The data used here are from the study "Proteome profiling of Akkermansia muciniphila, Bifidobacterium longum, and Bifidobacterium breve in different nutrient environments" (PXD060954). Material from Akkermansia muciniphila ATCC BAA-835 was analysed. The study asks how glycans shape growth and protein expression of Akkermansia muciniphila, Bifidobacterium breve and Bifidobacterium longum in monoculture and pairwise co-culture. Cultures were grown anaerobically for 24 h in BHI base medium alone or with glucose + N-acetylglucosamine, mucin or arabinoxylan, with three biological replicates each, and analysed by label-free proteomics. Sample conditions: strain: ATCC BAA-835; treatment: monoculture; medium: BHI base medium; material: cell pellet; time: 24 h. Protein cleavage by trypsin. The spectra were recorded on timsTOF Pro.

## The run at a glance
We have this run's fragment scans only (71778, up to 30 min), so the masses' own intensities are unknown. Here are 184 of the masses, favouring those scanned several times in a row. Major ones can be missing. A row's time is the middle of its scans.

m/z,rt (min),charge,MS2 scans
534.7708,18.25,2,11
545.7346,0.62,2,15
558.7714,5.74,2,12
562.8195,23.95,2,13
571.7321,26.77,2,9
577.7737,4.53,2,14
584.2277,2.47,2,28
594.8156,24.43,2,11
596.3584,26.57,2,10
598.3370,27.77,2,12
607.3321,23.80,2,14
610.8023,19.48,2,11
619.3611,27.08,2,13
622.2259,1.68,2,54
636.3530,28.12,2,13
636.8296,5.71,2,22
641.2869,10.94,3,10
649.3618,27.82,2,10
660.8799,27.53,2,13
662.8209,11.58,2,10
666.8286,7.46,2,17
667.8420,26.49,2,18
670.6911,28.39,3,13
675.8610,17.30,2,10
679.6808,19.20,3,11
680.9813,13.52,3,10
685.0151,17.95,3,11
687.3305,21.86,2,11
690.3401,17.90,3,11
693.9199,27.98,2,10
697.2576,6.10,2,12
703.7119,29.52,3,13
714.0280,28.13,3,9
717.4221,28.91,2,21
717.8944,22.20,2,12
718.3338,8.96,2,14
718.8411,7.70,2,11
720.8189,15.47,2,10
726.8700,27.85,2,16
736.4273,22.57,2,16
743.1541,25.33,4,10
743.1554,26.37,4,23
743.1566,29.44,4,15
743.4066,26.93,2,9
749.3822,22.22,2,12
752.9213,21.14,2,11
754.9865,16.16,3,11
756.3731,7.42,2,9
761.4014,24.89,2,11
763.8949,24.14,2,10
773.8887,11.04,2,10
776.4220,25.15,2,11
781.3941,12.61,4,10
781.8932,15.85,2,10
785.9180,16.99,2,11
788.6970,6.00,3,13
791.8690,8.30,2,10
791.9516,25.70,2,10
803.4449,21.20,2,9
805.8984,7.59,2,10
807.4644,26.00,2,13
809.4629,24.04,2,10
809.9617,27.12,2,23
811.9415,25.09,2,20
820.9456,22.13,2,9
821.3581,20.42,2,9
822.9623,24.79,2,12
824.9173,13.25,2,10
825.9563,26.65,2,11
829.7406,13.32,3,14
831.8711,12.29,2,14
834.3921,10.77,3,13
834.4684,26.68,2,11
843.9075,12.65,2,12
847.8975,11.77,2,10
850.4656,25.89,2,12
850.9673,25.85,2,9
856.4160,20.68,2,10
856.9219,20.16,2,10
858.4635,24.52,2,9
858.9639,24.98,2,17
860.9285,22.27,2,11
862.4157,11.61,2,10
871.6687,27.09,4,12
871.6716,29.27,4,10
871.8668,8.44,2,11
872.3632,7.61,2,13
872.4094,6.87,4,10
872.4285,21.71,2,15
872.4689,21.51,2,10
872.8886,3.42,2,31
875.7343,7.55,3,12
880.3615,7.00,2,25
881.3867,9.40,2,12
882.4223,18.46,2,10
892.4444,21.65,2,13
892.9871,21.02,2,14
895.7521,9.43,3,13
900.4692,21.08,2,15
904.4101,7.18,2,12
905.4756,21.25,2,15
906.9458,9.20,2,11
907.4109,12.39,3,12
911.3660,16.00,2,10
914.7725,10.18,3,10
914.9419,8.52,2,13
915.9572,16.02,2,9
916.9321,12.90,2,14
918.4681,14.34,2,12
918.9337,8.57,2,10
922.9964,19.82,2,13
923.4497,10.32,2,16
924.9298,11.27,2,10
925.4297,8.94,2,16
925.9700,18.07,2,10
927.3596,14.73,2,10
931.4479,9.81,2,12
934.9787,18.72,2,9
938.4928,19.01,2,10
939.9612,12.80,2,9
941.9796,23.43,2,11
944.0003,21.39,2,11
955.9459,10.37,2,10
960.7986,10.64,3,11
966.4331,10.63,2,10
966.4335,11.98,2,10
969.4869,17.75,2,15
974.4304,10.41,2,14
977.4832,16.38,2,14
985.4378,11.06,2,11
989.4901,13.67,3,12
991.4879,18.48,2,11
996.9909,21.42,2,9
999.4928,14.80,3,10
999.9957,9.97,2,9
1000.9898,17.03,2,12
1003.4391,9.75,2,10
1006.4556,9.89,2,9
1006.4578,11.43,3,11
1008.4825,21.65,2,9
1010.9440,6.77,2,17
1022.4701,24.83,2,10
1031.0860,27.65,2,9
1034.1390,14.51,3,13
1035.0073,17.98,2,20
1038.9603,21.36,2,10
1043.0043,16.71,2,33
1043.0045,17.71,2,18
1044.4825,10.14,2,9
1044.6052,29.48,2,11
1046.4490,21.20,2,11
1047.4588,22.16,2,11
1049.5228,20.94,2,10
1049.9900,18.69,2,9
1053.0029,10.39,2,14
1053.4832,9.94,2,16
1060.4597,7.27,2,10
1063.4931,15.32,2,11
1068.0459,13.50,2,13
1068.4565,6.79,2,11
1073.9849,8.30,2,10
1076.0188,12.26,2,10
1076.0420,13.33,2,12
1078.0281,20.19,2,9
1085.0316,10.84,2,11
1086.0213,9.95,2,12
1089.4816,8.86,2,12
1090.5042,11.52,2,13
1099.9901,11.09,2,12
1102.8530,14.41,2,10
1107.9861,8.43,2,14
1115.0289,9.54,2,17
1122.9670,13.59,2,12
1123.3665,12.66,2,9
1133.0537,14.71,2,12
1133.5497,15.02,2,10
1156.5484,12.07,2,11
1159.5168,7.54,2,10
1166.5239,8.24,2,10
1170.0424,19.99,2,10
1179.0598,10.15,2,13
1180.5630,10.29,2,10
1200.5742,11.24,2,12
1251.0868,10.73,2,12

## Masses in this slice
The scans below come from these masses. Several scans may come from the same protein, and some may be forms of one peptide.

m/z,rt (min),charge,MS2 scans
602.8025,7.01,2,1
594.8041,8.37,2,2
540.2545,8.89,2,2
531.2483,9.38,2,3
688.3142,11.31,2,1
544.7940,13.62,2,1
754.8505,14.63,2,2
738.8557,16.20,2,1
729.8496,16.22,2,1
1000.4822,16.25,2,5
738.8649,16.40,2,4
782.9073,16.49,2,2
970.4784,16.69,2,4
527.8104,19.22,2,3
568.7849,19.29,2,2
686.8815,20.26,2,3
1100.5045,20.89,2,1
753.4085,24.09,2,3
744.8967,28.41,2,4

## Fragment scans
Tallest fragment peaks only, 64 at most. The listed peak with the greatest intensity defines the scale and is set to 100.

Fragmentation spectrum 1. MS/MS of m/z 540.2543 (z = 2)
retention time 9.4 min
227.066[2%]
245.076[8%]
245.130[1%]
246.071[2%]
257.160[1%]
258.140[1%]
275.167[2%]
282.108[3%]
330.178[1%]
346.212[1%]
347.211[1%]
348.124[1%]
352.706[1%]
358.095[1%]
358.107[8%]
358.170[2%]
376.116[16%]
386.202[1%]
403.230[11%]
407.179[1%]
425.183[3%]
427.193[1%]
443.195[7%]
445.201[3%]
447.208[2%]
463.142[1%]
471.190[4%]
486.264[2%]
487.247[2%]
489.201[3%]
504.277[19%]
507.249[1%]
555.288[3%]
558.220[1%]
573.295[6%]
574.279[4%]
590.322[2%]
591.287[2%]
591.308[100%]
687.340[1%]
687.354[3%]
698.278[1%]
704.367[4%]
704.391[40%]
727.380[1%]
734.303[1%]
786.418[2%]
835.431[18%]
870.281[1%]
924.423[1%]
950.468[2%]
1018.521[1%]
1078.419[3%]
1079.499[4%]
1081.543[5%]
ID: EDMISTGAQK (confidence 0.99)
From: Carbohydrate-selective porin OprB (Amuc_2127, B2UPQ8)
Fragment assignments: b2-18 = 227.07; b2 = 245.08; MI internal = 245.13; y2-18 = 257.16; y2-17 = 258.14; y2 = 275.17; y3 = 346.21; a3 = 348.12; b3-18 = 358.11; TGAQ internal = 358.17; b3 = 376.12; y4-17 = 386.20; y4 = 403.23; b4-18 = 471.19; y5-18 = 486.26; y5-17 = 487.25; b4 = 489.20; y5 = 504.28; b5-18 = 558.22; y6-18 = 573.30; y6-17 = 574.28; y6 = 591.31; y7 = 704.39; b7 = 734.30; y8 = 835.43; y9 = 950.47; precursor = 1079.50

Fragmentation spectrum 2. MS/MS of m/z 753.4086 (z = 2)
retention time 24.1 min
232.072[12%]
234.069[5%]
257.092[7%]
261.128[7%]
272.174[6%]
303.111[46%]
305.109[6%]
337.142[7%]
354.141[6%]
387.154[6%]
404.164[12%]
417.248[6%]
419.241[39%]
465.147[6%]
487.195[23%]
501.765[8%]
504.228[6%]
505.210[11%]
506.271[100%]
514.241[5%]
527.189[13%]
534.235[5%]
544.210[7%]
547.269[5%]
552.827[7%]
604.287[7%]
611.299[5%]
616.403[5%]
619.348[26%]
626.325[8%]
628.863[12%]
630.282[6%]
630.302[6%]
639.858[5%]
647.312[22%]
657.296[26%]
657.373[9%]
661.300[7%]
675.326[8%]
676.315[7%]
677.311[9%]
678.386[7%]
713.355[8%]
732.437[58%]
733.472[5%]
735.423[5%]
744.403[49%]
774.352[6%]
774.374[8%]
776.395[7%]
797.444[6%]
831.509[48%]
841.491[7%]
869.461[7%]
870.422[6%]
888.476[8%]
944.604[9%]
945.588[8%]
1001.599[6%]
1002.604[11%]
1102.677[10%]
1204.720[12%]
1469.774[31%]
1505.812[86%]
ID: C[Carbamidomethyl]AATTGLVLLSPFR (confidence 0.99)
From: Carbohydrate-selective porin OprB (Amuc_2127, B2UPQ8)
Fragment assignments: b2 = 232.07; b3 = 303.11; b4 = 404.16; y3 = 419.24; b5-18 = 487.20; b5 = 505.21; y4 = 506.27; b6-18 = 544.21; y5 = 619.35; y12-18^2+ = 628.86; b7-18 = 657.30; b7 = 675.33; y6 = 732.44; precursor-18^2+ = 744.40; b8 = 774.37; y7 = 831.51; b9-18 = 869.46; y8 = 944.60; y9 = 1001.60; y10 = 1102.68; precursor = 1505.81

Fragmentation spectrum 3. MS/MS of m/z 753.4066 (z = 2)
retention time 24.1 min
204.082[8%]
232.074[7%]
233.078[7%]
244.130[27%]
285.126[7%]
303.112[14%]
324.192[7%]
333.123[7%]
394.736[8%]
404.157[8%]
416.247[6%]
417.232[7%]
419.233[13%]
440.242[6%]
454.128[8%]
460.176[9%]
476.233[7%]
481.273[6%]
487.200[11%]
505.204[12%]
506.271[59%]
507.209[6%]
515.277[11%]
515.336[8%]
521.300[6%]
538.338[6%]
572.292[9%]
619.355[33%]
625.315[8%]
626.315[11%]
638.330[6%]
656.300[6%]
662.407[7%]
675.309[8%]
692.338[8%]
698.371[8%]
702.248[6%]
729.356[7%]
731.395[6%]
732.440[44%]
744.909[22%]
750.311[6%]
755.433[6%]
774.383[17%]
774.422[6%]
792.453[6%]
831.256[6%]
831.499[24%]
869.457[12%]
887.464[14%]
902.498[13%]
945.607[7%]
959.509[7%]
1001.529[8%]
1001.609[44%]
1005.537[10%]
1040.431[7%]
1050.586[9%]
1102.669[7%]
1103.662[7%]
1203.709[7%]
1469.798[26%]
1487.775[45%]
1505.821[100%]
Same precursor as scan 2 and at about the same time. Recurring here: scan 2's b8, y3, y4, y5, y6, y7, y9 and y10.
ID: C[Carbamidomethyl]AATTGLVLLSPFR (confidence 0.99)
From: Carbohydrate-selective porin OprB (Amuc_2127, B2UPQ8)
Fragment assignments: a2 = 204.08; b2 = 232.07; AAT internal = 244.13; b3 = 303.11; b4 = 404.16; y3 = 419.23; b5-18 = 487.20; b5 = 505.20; y4 = 506.27; y5 = 619.36; b7 = 675.31; y6 = 732.44; precursor-17^2+ = 744.91; b8 = 774.38; y7 = 831.50; b9-18 = 869.46; b9 = 887.46; y9 = 1001.61; y10 = 1102.67; y11 = 1203.71

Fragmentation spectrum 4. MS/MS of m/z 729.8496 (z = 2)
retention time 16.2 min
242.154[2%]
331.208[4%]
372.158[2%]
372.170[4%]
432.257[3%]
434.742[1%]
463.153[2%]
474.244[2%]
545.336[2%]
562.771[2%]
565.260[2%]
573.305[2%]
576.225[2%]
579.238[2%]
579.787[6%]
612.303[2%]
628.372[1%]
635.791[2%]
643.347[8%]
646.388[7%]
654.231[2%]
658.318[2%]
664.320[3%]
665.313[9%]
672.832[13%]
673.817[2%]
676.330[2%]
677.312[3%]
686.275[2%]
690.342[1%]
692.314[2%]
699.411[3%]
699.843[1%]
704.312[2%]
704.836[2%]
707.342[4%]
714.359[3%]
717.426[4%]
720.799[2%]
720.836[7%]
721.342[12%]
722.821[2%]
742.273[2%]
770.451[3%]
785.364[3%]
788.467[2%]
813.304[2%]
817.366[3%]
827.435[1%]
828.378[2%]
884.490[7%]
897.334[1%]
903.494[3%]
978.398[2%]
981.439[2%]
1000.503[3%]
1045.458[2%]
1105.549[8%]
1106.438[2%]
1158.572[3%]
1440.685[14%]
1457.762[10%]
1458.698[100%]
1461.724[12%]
ID: GGWASD[Dehydrated]DAATLTGVR (confidence 0.55) / GGWAS[Dehydrated]DDAATLTGVR (confidence 0.15) / GGWASD[Dehydrated]DAATITGVR (confidence 0.15)
From: Carbohydrate-selective porin OprB (Amuc_2127, B2UPQ8), if the peptide is right
Fragment assignments, assuming the first: y3 = 331.21; b4 = 372.17; y4 = 432.26; y5 = 545.34; y12^2+ = 579.79; y6-18 = 628.37; y6 = 646.39; y13-17^2+ = 664.32; y13^2+ = 672.83; y7-18 = 699.41; y7 = 717.43; precursor-18^2+ = 720.84; precursor-17^2+ = 721.34; b8 = 742.27; y8-18 = 770.45; y8 = 788.47; b9 = 813.30; y9 = 903.49; y10 = 1000.50; y12 = 1158.57; precursor = 1458.70

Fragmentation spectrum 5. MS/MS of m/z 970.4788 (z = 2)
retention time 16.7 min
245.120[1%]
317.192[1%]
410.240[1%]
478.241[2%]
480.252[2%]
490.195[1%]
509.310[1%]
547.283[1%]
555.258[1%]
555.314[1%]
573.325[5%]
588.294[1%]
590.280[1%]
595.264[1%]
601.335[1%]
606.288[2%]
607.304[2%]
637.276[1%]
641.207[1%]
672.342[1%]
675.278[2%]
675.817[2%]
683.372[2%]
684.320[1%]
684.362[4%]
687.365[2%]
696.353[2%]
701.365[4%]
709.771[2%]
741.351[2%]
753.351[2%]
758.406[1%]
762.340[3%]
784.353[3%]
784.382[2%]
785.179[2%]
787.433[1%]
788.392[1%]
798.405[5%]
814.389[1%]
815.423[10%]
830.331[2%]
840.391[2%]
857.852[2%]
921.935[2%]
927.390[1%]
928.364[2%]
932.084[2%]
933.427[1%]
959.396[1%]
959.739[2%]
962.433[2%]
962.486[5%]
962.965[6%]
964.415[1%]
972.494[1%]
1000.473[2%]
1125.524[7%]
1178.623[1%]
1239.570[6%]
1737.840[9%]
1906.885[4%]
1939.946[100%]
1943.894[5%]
ID: TTLGSLQNPTSSFQGPAPH (confidence 0.90)
From: Carbohydrate-selective porin OprB (Amuc_2127, B2UPQ8)
Fragment assignments: y5 = 478.24; b6-18 = 555.31; b6 = 573.33; y6 = 606.29; y13-17^2+ = 675.82; b7-18 = 683.37; y13^2+ = 684.32; b7-17 = 684.36; y15^2+ = 784.38; a8 = 787.43; b8-17 = 798.41; b8 = 815.42; y8 = 840.39; y11 = 1125.52; y12 = 1239.57; y17 = 1737.84; precursor = 1939.95

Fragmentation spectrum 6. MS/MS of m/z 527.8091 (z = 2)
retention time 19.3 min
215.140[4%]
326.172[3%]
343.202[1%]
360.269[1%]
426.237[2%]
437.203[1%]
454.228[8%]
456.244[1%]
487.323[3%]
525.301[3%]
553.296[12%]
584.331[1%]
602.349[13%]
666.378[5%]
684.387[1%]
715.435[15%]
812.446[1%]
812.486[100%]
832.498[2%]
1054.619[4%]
ID: EIPLDQVLK (confidence 0.99)
From: DNA topoisomerase (Amuc_0898, B2UQJ6)
Fragment assignments: a2 = 215.14; PLD internal = 326.17; PLDQ internal = 454.23; LDQV internal = 456.24; y4 = 487.32; PLDQV internal = 553.30; y5-18 = 584.33; y5 = 602.35; PLDQVL internal = 666.38; y6 = 715.44; y7 = 812.49; precursor = 1054.62

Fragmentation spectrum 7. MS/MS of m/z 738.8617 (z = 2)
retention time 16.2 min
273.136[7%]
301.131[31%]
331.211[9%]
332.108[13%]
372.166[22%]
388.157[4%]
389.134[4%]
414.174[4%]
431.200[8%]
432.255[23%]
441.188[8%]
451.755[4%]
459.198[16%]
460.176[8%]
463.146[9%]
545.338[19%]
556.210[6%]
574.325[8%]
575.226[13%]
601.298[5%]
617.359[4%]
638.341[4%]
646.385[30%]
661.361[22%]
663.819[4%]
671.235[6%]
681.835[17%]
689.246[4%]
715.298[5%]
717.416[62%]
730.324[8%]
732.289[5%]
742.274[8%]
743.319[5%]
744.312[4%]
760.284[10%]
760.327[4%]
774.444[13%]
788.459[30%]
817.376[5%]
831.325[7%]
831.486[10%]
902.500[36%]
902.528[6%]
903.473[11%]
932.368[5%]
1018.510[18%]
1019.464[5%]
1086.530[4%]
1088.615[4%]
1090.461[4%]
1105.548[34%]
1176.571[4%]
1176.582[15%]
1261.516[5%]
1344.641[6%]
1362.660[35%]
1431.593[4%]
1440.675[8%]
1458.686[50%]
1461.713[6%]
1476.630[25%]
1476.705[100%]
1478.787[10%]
ID: GGWASDDAATLTGVR (confidence 0.70) / GGWASDDAATITGVR (confidence 0.20)
From: Carbohydrate-selective porin OprB (Amuc_2127, B2UPQ8)
Fragment assignments, assuming the first: a3 = 273.14; b3 = 301.13; y3 = 331.21; b4 = 372.17; a5 = 431.20; y4 = 432.26; b5-18 = 441.19; b5 = 459.20; y5 = 545.34; b6-18 = 556.21; y6 = 646.39; b7-18 = 671.24; y13^2+ = 681.84; b7 = 689.25; y7 = 717.42; a8 = 732.29; b8-18 = 742.27; b8 = 760.28; y8 = 788.46; b9 = 831.33; y9 = 903.47; b10 = 932.37; y10 = 1018.51; y11 = 1105.55; y12 = 1176.58; y13-18 = 1344.64; y13 = 1362.66; precursor = 1476.71
Another precursor seems to contribute: SEDMIQISGTVAAR (2+), giving b3 = 332.11; b4 = 463.15; y6 = 574.33; y7 = 661.36; y8 = 774.44; b7 = 817.38; y9 = 902.50

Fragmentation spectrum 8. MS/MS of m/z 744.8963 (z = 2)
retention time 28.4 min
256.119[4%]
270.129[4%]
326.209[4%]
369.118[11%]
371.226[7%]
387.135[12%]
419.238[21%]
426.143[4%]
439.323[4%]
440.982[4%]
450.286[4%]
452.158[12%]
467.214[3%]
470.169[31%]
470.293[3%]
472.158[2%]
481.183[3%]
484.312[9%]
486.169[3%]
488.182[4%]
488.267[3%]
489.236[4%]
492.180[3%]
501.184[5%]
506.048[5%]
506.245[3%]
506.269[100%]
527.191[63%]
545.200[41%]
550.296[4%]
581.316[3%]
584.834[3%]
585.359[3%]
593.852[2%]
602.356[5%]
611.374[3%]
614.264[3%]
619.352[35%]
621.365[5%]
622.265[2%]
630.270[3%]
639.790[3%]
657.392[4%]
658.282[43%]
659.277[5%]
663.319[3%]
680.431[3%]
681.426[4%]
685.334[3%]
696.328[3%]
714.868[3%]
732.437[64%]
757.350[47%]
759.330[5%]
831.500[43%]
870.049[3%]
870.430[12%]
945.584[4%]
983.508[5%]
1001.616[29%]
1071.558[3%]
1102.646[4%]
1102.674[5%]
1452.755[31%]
Compared with scan 3, the neutral mass is about 17.02 Da lighter. Recurring here: that scan's y3, y4, y5, y6, y7, y9 and y10. Shifted by that mass: that scan's b4 to 387.14, b5 to 488.18, b7 to 658.28, b8 to 757.35, b9 to 870.43.
ID: C[Pyro-carbamidomethyl]AATTGLVLLSPFR (confidence 0.70)
From: Carbohydrate-selective porin OprB (Amuc_2127, B2UPQ8), if the peptide is right
Fragment assignments: b4-18 = 369.12; TGLV internal = 371.23; b4 = 387.14; y3 = 419.24; LVLL internal = 439.32; b5-18 = 470.17; b5 = 488.18; y4 = 506.27; b6-18 = 527.19; b6 = 545.20; y11^2+ = 602.36; y5 = 619.35; b7 = 658.28; y6 = 732.44; b8 = 757.35; y7 = 831.50; b9 = 870.43; b10 = 983.51; y9 = 1001.62; y10 = 1102.65

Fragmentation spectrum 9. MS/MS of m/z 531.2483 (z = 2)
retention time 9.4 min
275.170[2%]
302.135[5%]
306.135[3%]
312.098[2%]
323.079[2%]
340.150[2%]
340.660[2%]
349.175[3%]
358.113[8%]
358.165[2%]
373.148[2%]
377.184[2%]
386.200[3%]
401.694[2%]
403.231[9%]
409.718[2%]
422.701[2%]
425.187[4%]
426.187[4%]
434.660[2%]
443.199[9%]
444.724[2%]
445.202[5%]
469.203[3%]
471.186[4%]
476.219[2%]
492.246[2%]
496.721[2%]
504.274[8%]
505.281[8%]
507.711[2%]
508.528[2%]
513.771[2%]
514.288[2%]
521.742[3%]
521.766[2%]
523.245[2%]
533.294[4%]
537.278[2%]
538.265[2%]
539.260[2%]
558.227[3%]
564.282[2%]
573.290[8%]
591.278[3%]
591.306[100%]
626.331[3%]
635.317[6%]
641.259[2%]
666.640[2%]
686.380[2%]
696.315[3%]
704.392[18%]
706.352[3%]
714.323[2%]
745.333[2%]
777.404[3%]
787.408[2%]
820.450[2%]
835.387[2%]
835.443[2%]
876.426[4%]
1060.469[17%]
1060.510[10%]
Against scan 1, the neutral mass is about 18.01 Da lighter. Recurring here: that scan's y2, y4, y5, y6, y7 and y8. Shifted by that mass: that scan's b3 to 358.11, b4 to 471.19.
ID: [Glu->pyro-Glu]-EDMISTGAQK (confidence 0.75)
From: Carbohydrate-selective porin OprB (Amuc_2127, B2UPQ8), if the peptide is right
Fragment assignments: y2 = 275.17; b3 = 358.11; y4-17 = 386.20; y4 = 403.23; b4 = 471.19; y5 = 504.27; b5 = 558.23; y6-18 = 573.29; y6 = 591.31; b6-18 = 641.26; y7-18 = 686.38; y7 = 704.39; y8 = 835.44

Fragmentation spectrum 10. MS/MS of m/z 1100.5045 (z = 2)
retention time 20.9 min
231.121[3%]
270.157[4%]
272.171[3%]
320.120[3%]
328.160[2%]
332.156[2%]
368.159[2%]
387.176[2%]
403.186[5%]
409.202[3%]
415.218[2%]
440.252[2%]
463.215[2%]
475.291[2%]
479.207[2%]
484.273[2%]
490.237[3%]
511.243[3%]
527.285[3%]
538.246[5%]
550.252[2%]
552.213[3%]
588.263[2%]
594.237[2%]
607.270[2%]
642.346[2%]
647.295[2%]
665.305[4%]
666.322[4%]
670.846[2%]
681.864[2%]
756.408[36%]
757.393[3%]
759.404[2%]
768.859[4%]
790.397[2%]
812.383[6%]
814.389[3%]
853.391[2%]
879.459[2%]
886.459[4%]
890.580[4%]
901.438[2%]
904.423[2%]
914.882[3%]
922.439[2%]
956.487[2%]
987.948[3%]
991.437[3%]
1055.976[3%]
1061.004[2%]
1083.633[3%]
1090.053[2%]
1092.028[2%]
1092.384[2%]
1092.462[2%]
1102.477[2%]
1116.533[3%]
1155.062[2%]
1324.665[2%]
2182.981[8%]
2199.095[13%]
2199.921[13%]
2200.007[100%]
ID: LDSSYVFGNTC[Carbamidomethyl]AEPNAWIR (confidence 0.65)
From: Carbohydrate-selective porin OprB (Amuc_2127, B2UPQ8), if the peptide is right
Fragment assignments: b4 = 403.19; y9-17^2+ = 550.25; y5-17 = 642.35; b6-18 = 647.30; b6 = 665.31; y11^2+ = 666.32; y6 = 756.41; b7 = 812.38; y8 = 956.49; y9 = 1116.53; precursor = 2200.01

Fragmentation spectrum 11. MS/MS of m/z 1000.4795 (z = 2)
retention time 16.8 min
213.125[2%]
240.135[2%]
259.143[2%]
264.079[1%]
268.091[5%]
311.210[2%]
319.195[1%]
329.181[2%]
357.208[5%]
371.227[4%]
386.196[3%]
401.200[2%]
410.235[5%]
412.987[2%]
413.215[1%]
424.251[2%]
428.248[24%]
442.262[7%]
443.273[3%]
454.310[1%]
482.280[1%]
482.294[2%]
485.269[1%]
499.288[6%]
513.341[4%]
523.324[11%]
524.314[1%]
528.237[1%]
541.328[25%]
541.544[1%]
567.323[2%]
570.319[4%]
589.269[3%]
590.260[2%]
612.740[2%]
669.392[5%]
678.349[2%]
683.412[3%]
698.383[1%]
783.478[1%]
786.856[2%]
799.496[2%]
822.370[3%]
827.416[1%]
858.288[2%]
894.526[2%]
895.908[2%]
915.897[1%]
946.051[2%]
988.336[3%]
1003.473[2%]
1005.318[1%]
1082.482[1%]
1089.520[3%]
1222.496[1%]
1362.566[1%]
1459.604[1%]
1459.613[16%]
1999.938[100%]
ID: VASVAIPDMGEHDVMETAK (confidence 0.90)
From: DNA topoisomerase (Amuc_0898, B2UQJ6)
Fragment assignments: b3-18 = 240.14; y3 = 319.20; ASVA internal = 329.18; b4 = 357.21; SVAI internal = 371.23; b5-18 = 410.24; b5 = 428.25; a6 = 513.34; b6-18 = 523.32; b6 = 541.33; y6 = 678.35; y14^2+ = 786.86; y15^2+ = 822.37; y12 = 1362.57; y13 = 1459.61; precursor = 1999.94

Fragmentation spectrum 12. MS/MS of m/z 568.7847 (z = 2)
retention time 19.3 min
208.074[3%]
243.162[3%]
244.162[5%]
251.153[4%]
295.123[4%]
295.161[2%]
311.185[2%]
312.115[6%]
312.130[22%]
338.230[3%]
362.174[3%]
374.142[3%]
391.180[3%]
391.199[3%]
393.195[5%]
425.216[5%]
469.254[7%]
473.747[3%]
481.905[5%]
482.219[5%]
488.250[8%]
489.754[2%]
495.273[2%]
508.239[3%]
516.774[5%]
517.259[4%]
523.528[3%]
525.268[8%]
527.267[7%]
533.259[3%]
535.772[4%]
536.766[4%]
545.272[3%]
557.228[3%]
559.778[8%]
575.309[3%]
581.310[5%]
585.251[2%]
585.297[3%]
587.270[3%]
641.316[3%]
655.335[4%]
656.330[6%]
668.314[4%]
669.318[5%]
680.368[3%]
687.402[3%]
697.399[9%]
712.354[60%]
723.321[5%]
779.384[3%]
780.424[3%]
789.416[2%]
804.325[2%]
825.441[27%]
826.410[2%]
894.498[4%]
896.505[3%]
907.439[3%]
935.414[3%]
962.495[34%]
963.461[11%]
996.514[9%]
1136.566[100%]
ID: SSHLGWFFR (confidence 0.99)
From: Carbohydrate-selective porin OprB (Amuc_2127, B2UPQ8)
Fragment assignments: b3 = 312.13; b4 = 425.22; y3 = 469.25; y8^2+ = 525.27; precursor-18^2+ = 559.78; y4 = 655.34; b6 = 668.31; y5 = 712.35; y6 = 825.44; y7 = 962.50; precursor = 1136.57

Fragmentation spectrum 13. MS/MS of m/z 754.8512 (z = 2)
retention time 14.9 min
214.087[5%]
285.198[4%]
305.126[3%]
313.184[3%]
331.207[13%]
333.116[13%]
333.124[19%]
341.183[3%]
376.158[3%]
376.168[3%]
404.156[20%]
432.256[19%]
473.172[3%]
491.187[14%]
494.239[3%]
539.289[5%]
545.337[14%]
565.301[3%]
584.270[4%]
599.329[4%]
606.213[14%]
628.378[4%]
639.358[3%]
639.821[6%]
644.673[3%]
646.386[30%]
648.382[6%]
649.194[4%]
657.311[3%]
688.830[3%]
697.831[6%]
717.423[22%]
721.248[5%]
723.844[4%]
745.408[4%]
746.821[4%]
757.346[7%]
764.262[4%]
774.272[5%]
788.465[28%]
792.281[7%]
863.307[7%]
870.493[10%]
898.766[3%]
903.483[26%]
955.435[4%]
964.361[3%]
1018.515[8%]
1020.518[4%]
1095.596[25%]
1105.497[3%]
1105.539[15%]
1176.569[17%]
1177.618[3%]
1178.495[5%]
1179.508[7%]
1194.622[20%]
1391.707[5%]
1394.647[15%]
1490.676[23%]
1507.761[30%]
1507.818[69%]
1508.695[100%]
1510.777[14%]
ID: GGW[Dioxidation]ASDDAATLTGVR (confidence 0.70) / GGW[Dioxidation]ASDDAATITGVR (confidence 0.15)
From: Carbohydrate-selective porin OprB (Amuc_2127, B2UPQ8)
Fragment assignments, assuming the first: a3 = 305.13; y3 = 331.21; b3 = 333.12; a4 = 376.16; b4 = 404.16; y4 = 432.26; b5-18 = 473.17; b5 = 491.19; y5 = 545.34; b6 = 606.21; y6-18 = 628.38; y6 = 646.39; y13-18^2+ = 688.83; y13^2+ = 697.83; y7 = 717.42; b7 = 721.25; b8-18 = 774.27; y8 = 788.47; b8 = 792.28; b9 = 863.31; y9 = 903.48; b10 = 964.36; y10 = 1018.52; y11 = 1105.54; y12 = 1176.57; b12 = 1178.50; b12 isotope = 1179.51; y13 = 1394.65; precursor = 1508.70

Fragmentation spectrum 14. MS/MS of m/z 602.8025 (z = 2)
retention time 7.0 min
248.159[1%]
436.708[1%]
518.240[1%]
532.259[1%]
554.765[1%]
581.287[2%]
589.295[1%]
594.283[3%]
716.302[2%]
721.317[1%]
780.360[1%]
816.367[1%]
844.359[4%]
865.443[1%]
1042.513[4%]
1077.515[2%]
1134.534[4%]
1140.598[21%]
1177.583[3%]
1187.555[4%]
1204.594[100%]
ID: GM[Oxidation]RPEEQITK (confidence 0.90)
From: Carbohydrate-selective porin OprB (Amuc_2127, B2UPQ8)
Fragment assignments: y2 = 248.16; precursor-17^2+ = 594.28; b6 = 716.30; b7-64 = 780.36; a7 = 816.37; b7 = 844.36; precursor = 1204.59

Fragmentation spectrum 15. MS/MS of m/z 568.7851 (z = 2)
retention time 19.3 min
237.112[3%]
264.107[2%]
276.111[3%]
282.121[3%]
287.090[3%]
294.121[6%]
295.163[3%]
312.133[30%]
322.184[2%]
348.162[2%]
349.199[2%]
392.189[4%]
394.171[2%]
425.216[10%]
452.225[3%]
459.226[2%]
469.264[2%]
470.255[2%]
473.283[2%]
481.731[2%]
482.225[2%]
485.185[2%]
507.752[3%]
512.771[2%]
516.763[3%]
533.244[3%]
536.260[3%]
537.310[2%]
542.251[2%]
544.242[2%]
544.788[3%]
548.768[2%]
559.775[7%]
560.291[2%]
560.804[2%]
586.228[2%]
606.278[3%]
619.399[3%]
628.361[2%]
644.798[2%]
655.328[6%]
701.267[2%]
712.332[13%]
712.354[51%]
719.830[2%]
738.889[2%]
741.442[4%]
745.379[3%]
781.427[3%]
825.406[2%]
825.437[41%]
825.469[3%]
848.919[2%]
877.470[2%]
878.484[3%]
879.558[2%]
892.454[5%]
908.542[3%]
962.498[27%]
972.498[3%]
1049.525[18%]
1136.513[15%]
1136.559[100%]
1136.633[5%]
Same precursor as scan 12 and at about the same time. The peaks in common include scan 12's b3, b4, y3, y4, y5, y6 and y7.
ID: SSHLGWFFR (confidence 0.99)
From: Carbohydrate-selective porin OprB (Amuc_2127, B2UPQ8)
Fragment assignments: b3-18 = 294.12; b3 = 312.13; y2 = 322.18; b4 = 425.22; y3-17 = 452.23; y3 = 469.26; b8^2+ = 481.73; y8-17^2+ = 516.76; precursor-18^2+ = 559.78; y4 = 655.33; y5 = 712.35; y6 = 825.44; y7 = 962.50; y8 = 1049.53; precursor = 1136.56

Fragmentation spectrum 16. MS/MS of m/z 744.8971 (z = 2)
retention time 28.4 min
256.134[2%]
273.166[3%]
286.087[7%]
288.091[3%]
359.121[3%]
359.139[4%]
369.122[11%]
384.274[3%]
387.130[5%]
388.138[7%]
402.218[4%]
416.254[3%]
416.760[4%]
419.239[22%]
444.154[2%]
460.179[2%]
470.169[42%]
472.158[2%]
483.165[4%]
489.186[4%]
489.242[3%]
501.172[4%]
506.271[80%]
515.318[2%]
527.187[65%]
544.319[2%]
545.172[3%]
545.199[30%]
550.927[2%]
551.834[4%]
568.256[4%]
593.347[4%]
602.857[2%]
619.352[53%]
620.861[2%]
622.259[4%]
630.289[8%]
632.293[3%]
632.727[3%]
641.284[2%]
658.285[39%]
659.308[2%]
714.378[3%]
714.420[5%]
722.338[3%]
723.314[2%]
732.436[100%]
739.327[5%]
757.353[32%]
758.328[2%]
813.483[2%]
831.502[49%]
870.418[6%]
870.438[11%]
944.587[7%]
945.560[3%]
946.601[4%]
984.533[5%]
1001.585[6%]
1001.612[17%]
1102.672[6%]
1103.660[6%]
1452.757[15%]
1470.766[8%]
Compared with scan 3, this peptide measures about 17.02 Da lighter. The peaks in common include scan 3's y3, y4, y5, y6, y7, y9 and y10. Moved by the same mass: that scan's b3 to 286.09, b4 to 387.13, b7 to 658.29, b8 to 757.35, b9 to 870.44.
ID: C[Pyro-carbamidomethyl]AATTGLVLLSPFR (confidence 0.70)
From: Carbohydrate-selective porin OprB (Amuc_2127, B2UPQ8), if the peptide is right
Fragment assignments: b3 = 286.09; a4 = 359.14; b4-18 = 369.12; b4 = 387.13; y3-17 = 402.22; y7^2+ = 416.25; y3 = 419.24; b5-18 = 470.17; y4-17 = 489.24; y4 = 506.27; b6-18 = 527.19; b6 = 545.20; y10^2+ = 551.83; y11-18^2+ = 593.35; y5 = 619.35; a7 = 630.29; b7 = 658.29; y6-18 = 714.42; y6 = 732.44; b8 = 757.35; y7-18 = 813.48; y7 = 831.50; b9 = 870.44; y8 = 944.59; y9 = 1001.61; y10 = 1102.67

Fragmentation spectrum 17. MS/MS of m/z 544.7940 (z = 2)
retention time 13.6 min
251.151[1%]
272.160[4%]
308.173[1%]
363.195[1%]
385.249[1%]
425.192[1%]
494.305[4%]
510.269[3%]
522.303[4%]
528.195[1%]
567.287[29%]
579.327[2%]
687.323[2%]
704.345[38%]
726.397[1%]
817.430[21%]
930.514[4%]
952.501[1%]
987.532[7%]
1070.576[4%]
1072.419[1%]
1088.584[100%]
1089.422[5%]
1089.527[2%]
ID: TGILHGFTSR (confidence 0.99)
From: DNA topoisomerase (Amuc_0898, B2UQJ6)
Fragment assignments: LH internal = 251.15; b3 = 272.16; LHG internal = 308.17; y3 = 363.20; b4 = 385.25; a5 = 494.31; y4 = 510.27; b5 = 522.30; y5 = 567.29; b6 = 579.33; y6-17 = 687.32; y6 = 704.35; b7 = 726.40; y7 = 817.43; y8 = 930.51; y9 = 987.53; precursor = 1088.58

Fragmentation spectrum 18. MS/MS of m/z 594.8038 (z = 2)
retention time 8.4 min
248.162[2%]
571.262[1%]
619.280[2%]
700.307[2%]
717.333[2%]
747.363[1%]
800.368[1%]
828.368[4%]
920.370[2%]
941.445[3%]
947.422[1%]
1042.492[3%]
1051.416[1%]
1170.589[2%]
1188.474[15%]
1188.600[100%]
Relative to scan 14, this peptide measures about 16.00 Da lighter. The peaks in common include scan 14's y2. Moved by the same mass: scan 14's b6 to 700.31, b7 to 828.37.
ID: GMRPEEQITK (confidence 0.90)
From: Carbohydrate-selective porin OprB (Amuc_2127, B2UPQ8)
Fragment assignments: y2 = 248.16; b5 = 571.26; b6 = 700.31; a7 = 800.37; b7 = 828.37; b8 = 941.45; b9 = 1042.49; precursor = 1188.60

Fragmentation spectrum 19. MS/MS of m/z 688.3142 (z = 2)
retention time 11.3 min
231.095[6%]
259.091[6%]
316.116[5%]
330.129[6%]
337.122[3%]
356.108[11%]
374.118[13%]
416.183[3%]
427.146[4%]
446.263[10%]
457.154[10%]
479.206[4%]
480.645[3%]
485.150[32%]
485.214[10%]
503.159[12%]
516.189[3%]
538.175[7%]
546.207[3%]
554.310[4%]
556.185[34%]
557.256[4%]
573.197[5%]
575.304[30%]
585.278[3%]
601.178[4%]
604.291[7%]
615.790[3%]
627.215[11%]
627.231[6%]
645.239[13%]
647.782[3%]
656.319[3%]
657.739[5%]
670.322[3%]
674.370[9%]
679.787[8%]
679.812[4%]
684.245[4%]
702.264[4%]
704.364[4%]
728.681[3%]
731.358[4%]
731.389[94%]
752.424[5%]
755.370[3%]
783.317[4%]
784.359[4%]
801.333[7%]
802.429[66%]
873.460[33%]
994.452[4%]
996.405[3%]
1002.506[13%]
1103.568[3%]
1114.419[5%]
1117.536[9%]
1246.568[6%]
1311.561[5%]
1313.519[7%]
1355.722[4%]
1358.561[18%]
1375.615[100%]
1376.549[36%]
ID: EEDEAAGVEEAVK (confidence 0.99)
From: DNA topoisomerase (Amuc_0898, B2UQJ6)
Fragment assignments: a2 = 231.10; b2 = 259.09; EEA internal = 330.13; b3-18 = 356.11; b3 = 374.12; y4 = 446.26; b4-18 = 485.15; b4 = 503.16; b5-18 = 556.19; y5 = 575.30; b6-18 = 627.23; b6 = 645.24; y6 = 674.37; precursor-17^2+ = 679.81; b7-18 = 684.25; b7 = 702.26; y7 = 731.39; b8-18 = 783.32; b8 = 801.33; y8 = 802.43; y9 = 873.46; y10 = 1002.51; y11 = 1117.54; y12 = 1246.57; precursor = 1375.62

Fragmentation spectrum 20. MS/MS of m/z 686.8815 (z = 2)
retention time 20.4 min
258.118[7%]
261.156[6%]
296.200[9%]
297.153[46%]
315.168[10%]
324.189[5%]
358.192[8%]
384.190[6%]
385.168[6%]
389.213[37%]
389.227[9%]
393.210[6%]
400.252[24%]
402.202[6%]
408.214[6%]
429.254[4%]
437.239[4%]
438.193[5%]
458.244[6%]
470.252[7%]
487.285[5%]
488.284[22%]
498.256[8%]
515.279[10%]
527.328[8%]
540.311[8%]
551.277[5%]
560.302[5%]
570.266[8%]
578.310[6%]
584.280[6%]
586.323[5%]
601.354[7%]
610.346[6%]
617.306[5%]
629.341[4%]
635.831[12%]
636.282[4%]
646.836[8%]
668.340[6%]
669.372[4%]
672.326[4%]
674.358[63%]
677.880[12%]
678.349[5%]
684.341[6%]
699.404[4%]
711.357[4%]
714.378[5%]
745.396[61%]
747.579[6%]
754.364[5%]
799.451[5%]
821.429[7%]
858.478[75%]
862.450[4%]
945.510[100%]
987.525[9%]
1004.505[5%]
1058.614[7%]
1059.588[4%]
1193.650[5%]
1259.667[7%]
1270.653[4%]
ID: LSNLSLAWVGAGGK (confidence 0.99)
From: Carbohydrate-selective porin OprB (Amuc_2127, B2UPQ8)
Fragment assignments: y3 = 261.16; b3-18 = 297.15; b3 = 315.17; y5 = 389.21; a5 = 487.29; y6 = 488.28; b5-17 = 498.26; b5 = 515.28; y12-17^2+ = 578.31; b6-18 = 610.35; y7 = 674.36; precursor-18^2+ = 677.88; b7 = 699.40; y8 = 745.40; y9 = 858.48; y10 = 945.51; y11 = 1058.61; y13 = 1259.67

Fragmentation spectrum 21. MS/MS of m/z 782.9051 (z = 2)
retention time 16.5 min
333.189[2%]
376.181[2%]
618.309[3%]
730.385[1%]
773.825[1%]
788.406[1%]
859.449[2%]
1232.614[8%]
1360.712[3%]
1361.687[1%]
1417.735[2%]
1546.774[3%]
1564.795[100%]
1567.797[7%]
ID: FGKPFEAGLELNDK (confidence 0.99)
From: DNA topoisomerase (Amuc_0898, B2UQJ6)
Fragment assignments: b3 = 333.19; y3 = 376.18; y5 = 618.31; y7 = 788.41; y8 = 859.45; y11 = 1232.61; y12 = 1360.71; y13 = 1417.74; precursor = 1564.80

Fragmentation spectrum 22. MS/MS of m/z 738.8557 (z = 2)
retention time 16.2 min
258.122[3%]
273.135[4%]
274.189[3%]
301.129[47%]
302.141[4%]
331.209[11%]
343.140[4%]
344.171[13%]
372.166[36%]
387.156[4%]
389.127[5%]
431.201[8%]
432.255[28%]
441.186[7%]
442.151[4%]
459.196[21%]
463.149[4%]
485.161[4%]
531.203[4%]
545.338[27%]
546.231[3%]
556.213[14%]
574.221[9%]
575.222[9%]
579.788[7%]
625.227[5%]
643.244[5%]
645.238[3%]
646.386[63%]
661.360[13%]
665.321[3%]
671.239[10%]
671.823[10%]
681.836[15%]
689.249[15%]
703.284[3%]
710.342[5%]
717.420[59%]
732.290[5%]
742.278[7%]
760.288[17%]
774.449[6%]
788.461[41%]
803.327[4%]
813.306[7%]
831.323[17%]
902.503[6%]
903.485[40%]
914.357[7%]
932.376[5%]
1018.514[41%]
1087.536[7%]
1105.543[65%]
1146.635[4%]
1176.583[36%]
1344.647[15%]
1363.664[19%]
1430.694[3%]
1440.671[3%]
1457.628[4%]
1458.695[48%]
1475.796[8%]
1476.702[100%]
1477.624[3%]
ID: GGWASDDAATLTGVR (confidence 0.75) / GGWASDDAATITGVR (confidence 0.20)
From: Carbohydrate-selective porin OprB (Amuc_2127, B2UPQ8)
Fragment assignments, assuming the first: WA internal = 258.12; a3 = 273.14; y2 = 274.19; b3 = 301.13; y3 = 331.21; a4 = 344.17; b4 = 372.17; ASDD internal = 389.13; a5 = 431.20; y4 = 432.26; b5-18 = 441.19; b5 = 459.20; y5 = 545.34; a6 = 546.23; b6-18 = 556.21; b6 = 574.22; y12-18^2+ = 579.79; y6 = 646.39; b7-18 = 671.24; y13^2+ = 681.84; b7 = 689.25; y14^2+ = 710.34; y7 = 717.42; a8 = 732.29; b8-18 = 742.28; b8 = 760.29; y8 = 788.46; a9 = 803.33; b9-18 = 813.31; b9 = 831.32; y9 = 903.49; b10-18 = 914.36; b10 = 932.38; y10 = 1018.51; y11-18 = 1087.54; y11 = 1105.54; y12 = 1176.58; y13-18 = 1344.65; precursor = 1476.70
Another precursor seems to contribute: SEDMIQISGTVAAR (2+), giving b4 = 463.15; y7 = 661.36; y8 = 774.45; y9 = 902.50

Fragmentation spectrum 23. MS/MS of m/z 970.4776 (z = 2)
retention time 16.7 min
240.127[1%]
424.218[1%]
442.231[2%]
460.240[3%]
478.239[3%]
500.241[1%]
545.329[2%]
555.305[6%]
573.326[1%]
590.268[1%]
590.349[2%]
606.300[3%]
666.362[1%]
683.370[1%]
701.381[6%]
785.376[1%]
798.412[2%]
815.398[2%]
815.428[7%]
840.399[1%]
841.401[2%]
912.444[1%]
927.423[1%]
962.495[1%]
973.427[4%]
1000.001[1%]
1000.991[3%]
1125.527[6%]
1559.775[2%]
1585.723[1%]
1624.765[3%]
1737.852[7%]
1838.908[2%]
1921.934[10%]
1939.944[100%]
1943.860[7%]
Same precursor as scan 5 and at about the same time. Recurring here: scan 5's b6, b8, y5, y6, y8, y11 and y17.
ID: TTLGSLQNPTSSFQGPAPH (confidence 0.99)
From: Carbohydrate-selective porin OprB (Amuc_2127, B2UPQ8)
Fragment assignments: b5-18 = 442.23; b5 = 460.24; y5 = 478.24; a6 = 545.33; b6-18 = 555.31; b6 = 573.33; y6 = 606.30; b7-18 = 683.37; b7 = 701.38; b8-17 = 798.41; b8 = 815.43; y8 = 840.40; y9 = 927.42; y11 = 1125.53; y16 = 1624.77; y17 = 1737.85; y18 = 1838.91; precursor = 1939.94

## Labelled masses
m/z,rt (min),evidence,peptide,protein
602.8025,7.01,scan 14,GM[Oxidation]RPEEQITK,Carbohydrate-selective porin OprB (B2UPQ8)
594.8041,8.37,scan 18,GMRPEEQITK,Carbohydrate-selective porin OprB (B2UPQ8)
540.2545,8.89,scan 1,EDMISTGAQK,Carbohydrate-selective porin OprB (B2UPQ8)
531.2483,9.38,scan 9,[Glu->pyro-Glu]-EDMISTGAQK (uncertain),"Carbohydrate-selective porin OprB (B2UPQ8), if the peptide is right"
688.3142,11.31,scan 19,EEDEAAGVEEAVK,DNA topoisomerase (B2UQJ6)
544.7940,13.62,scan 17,TGILHGFTSR,DNA topoisomerase (B2UQJ6)
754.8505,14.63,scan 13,GGW[Dioxidation]ASDDAATLTGVR (I or L uncertain),Carbohydrate-selective porin OprB (B2UPQ8)
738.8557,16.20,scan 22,GGWASDDAATLTGVR (I or L uncertain),Carbohydrate-selective porin OprB (B2UPQ8)
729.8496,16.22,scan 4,GGWASD[Dehydrated]DAATLTGVR (uncertain),"Carbohydrate-selective porin OprB (B2UPQ8), if the peptide is right"
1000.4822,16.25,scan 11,VASVAIPDMGEHDVMETAK,DNA topoisomerase (B2UQJ6)
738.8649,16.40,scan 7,GGWASDDAATLTGVR (I or L uncertain),Carbohydrate-selective porin OprB (B2UPQ8)
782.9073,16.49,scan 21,FGKPFEAGLELNDK,DNA topoisomerase (B2UQJ6)
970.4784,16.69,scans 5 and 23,TTLGSLQNPTSSFQGPAPH,Carbohydrate-selective porin OprB (B2UPQ8)
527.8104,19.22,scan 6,EIPLDQVLK,DNA topoisomerase (B2UQJ6)
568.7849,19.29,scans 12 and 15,SSHLGWFFR,Carbohydrate-selective porin OprB (B2UPQ8)
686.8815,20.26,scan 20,LSNLSLAWVGAGGK,Carbohydrate-selective porin OprB (B2UPQ8)
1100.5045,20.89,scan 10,LDSSYVFGNTC[Carbamidomethyl]AEPNAWIR (uncertain),"Carbohydrate-selective porin OprB (B2UPQ8), if the peptide is right"
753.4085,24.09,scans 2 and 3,C[Carbamidomethyl]AATTGLVLLSPFR,Carbohydrate-selective porin OprB (B2UPQ8)
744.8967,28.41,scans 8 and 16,C[Pyro-carbamidomethyl]AATTGLVLLSPFR (uncertain),"Carbohydrate-selective porin OprB (B2UPQ8), if the peptide is right"

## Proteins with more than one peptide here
- Scans 1, 2, 3, 5, 7, 12, 13, 14, 15, 18, 20, 22 and 23: 7 peptides of Carbohydrate-selective porin OprB (Amuc_2127, B2UPQ8). These scans cover residues 60-69, 126-135, 215-247 and 379-416 of its 494 residues. Scans 4, 8, 9, 10 and 16 may belong here too.
- Scans 6, 11, 17, 19 and 21: 5 peptides of DNA topoisomerase (Amuc_0898, B2UQJ6). These scans cover residues 684-707, 718-749 and 775-783 of its 869 residues.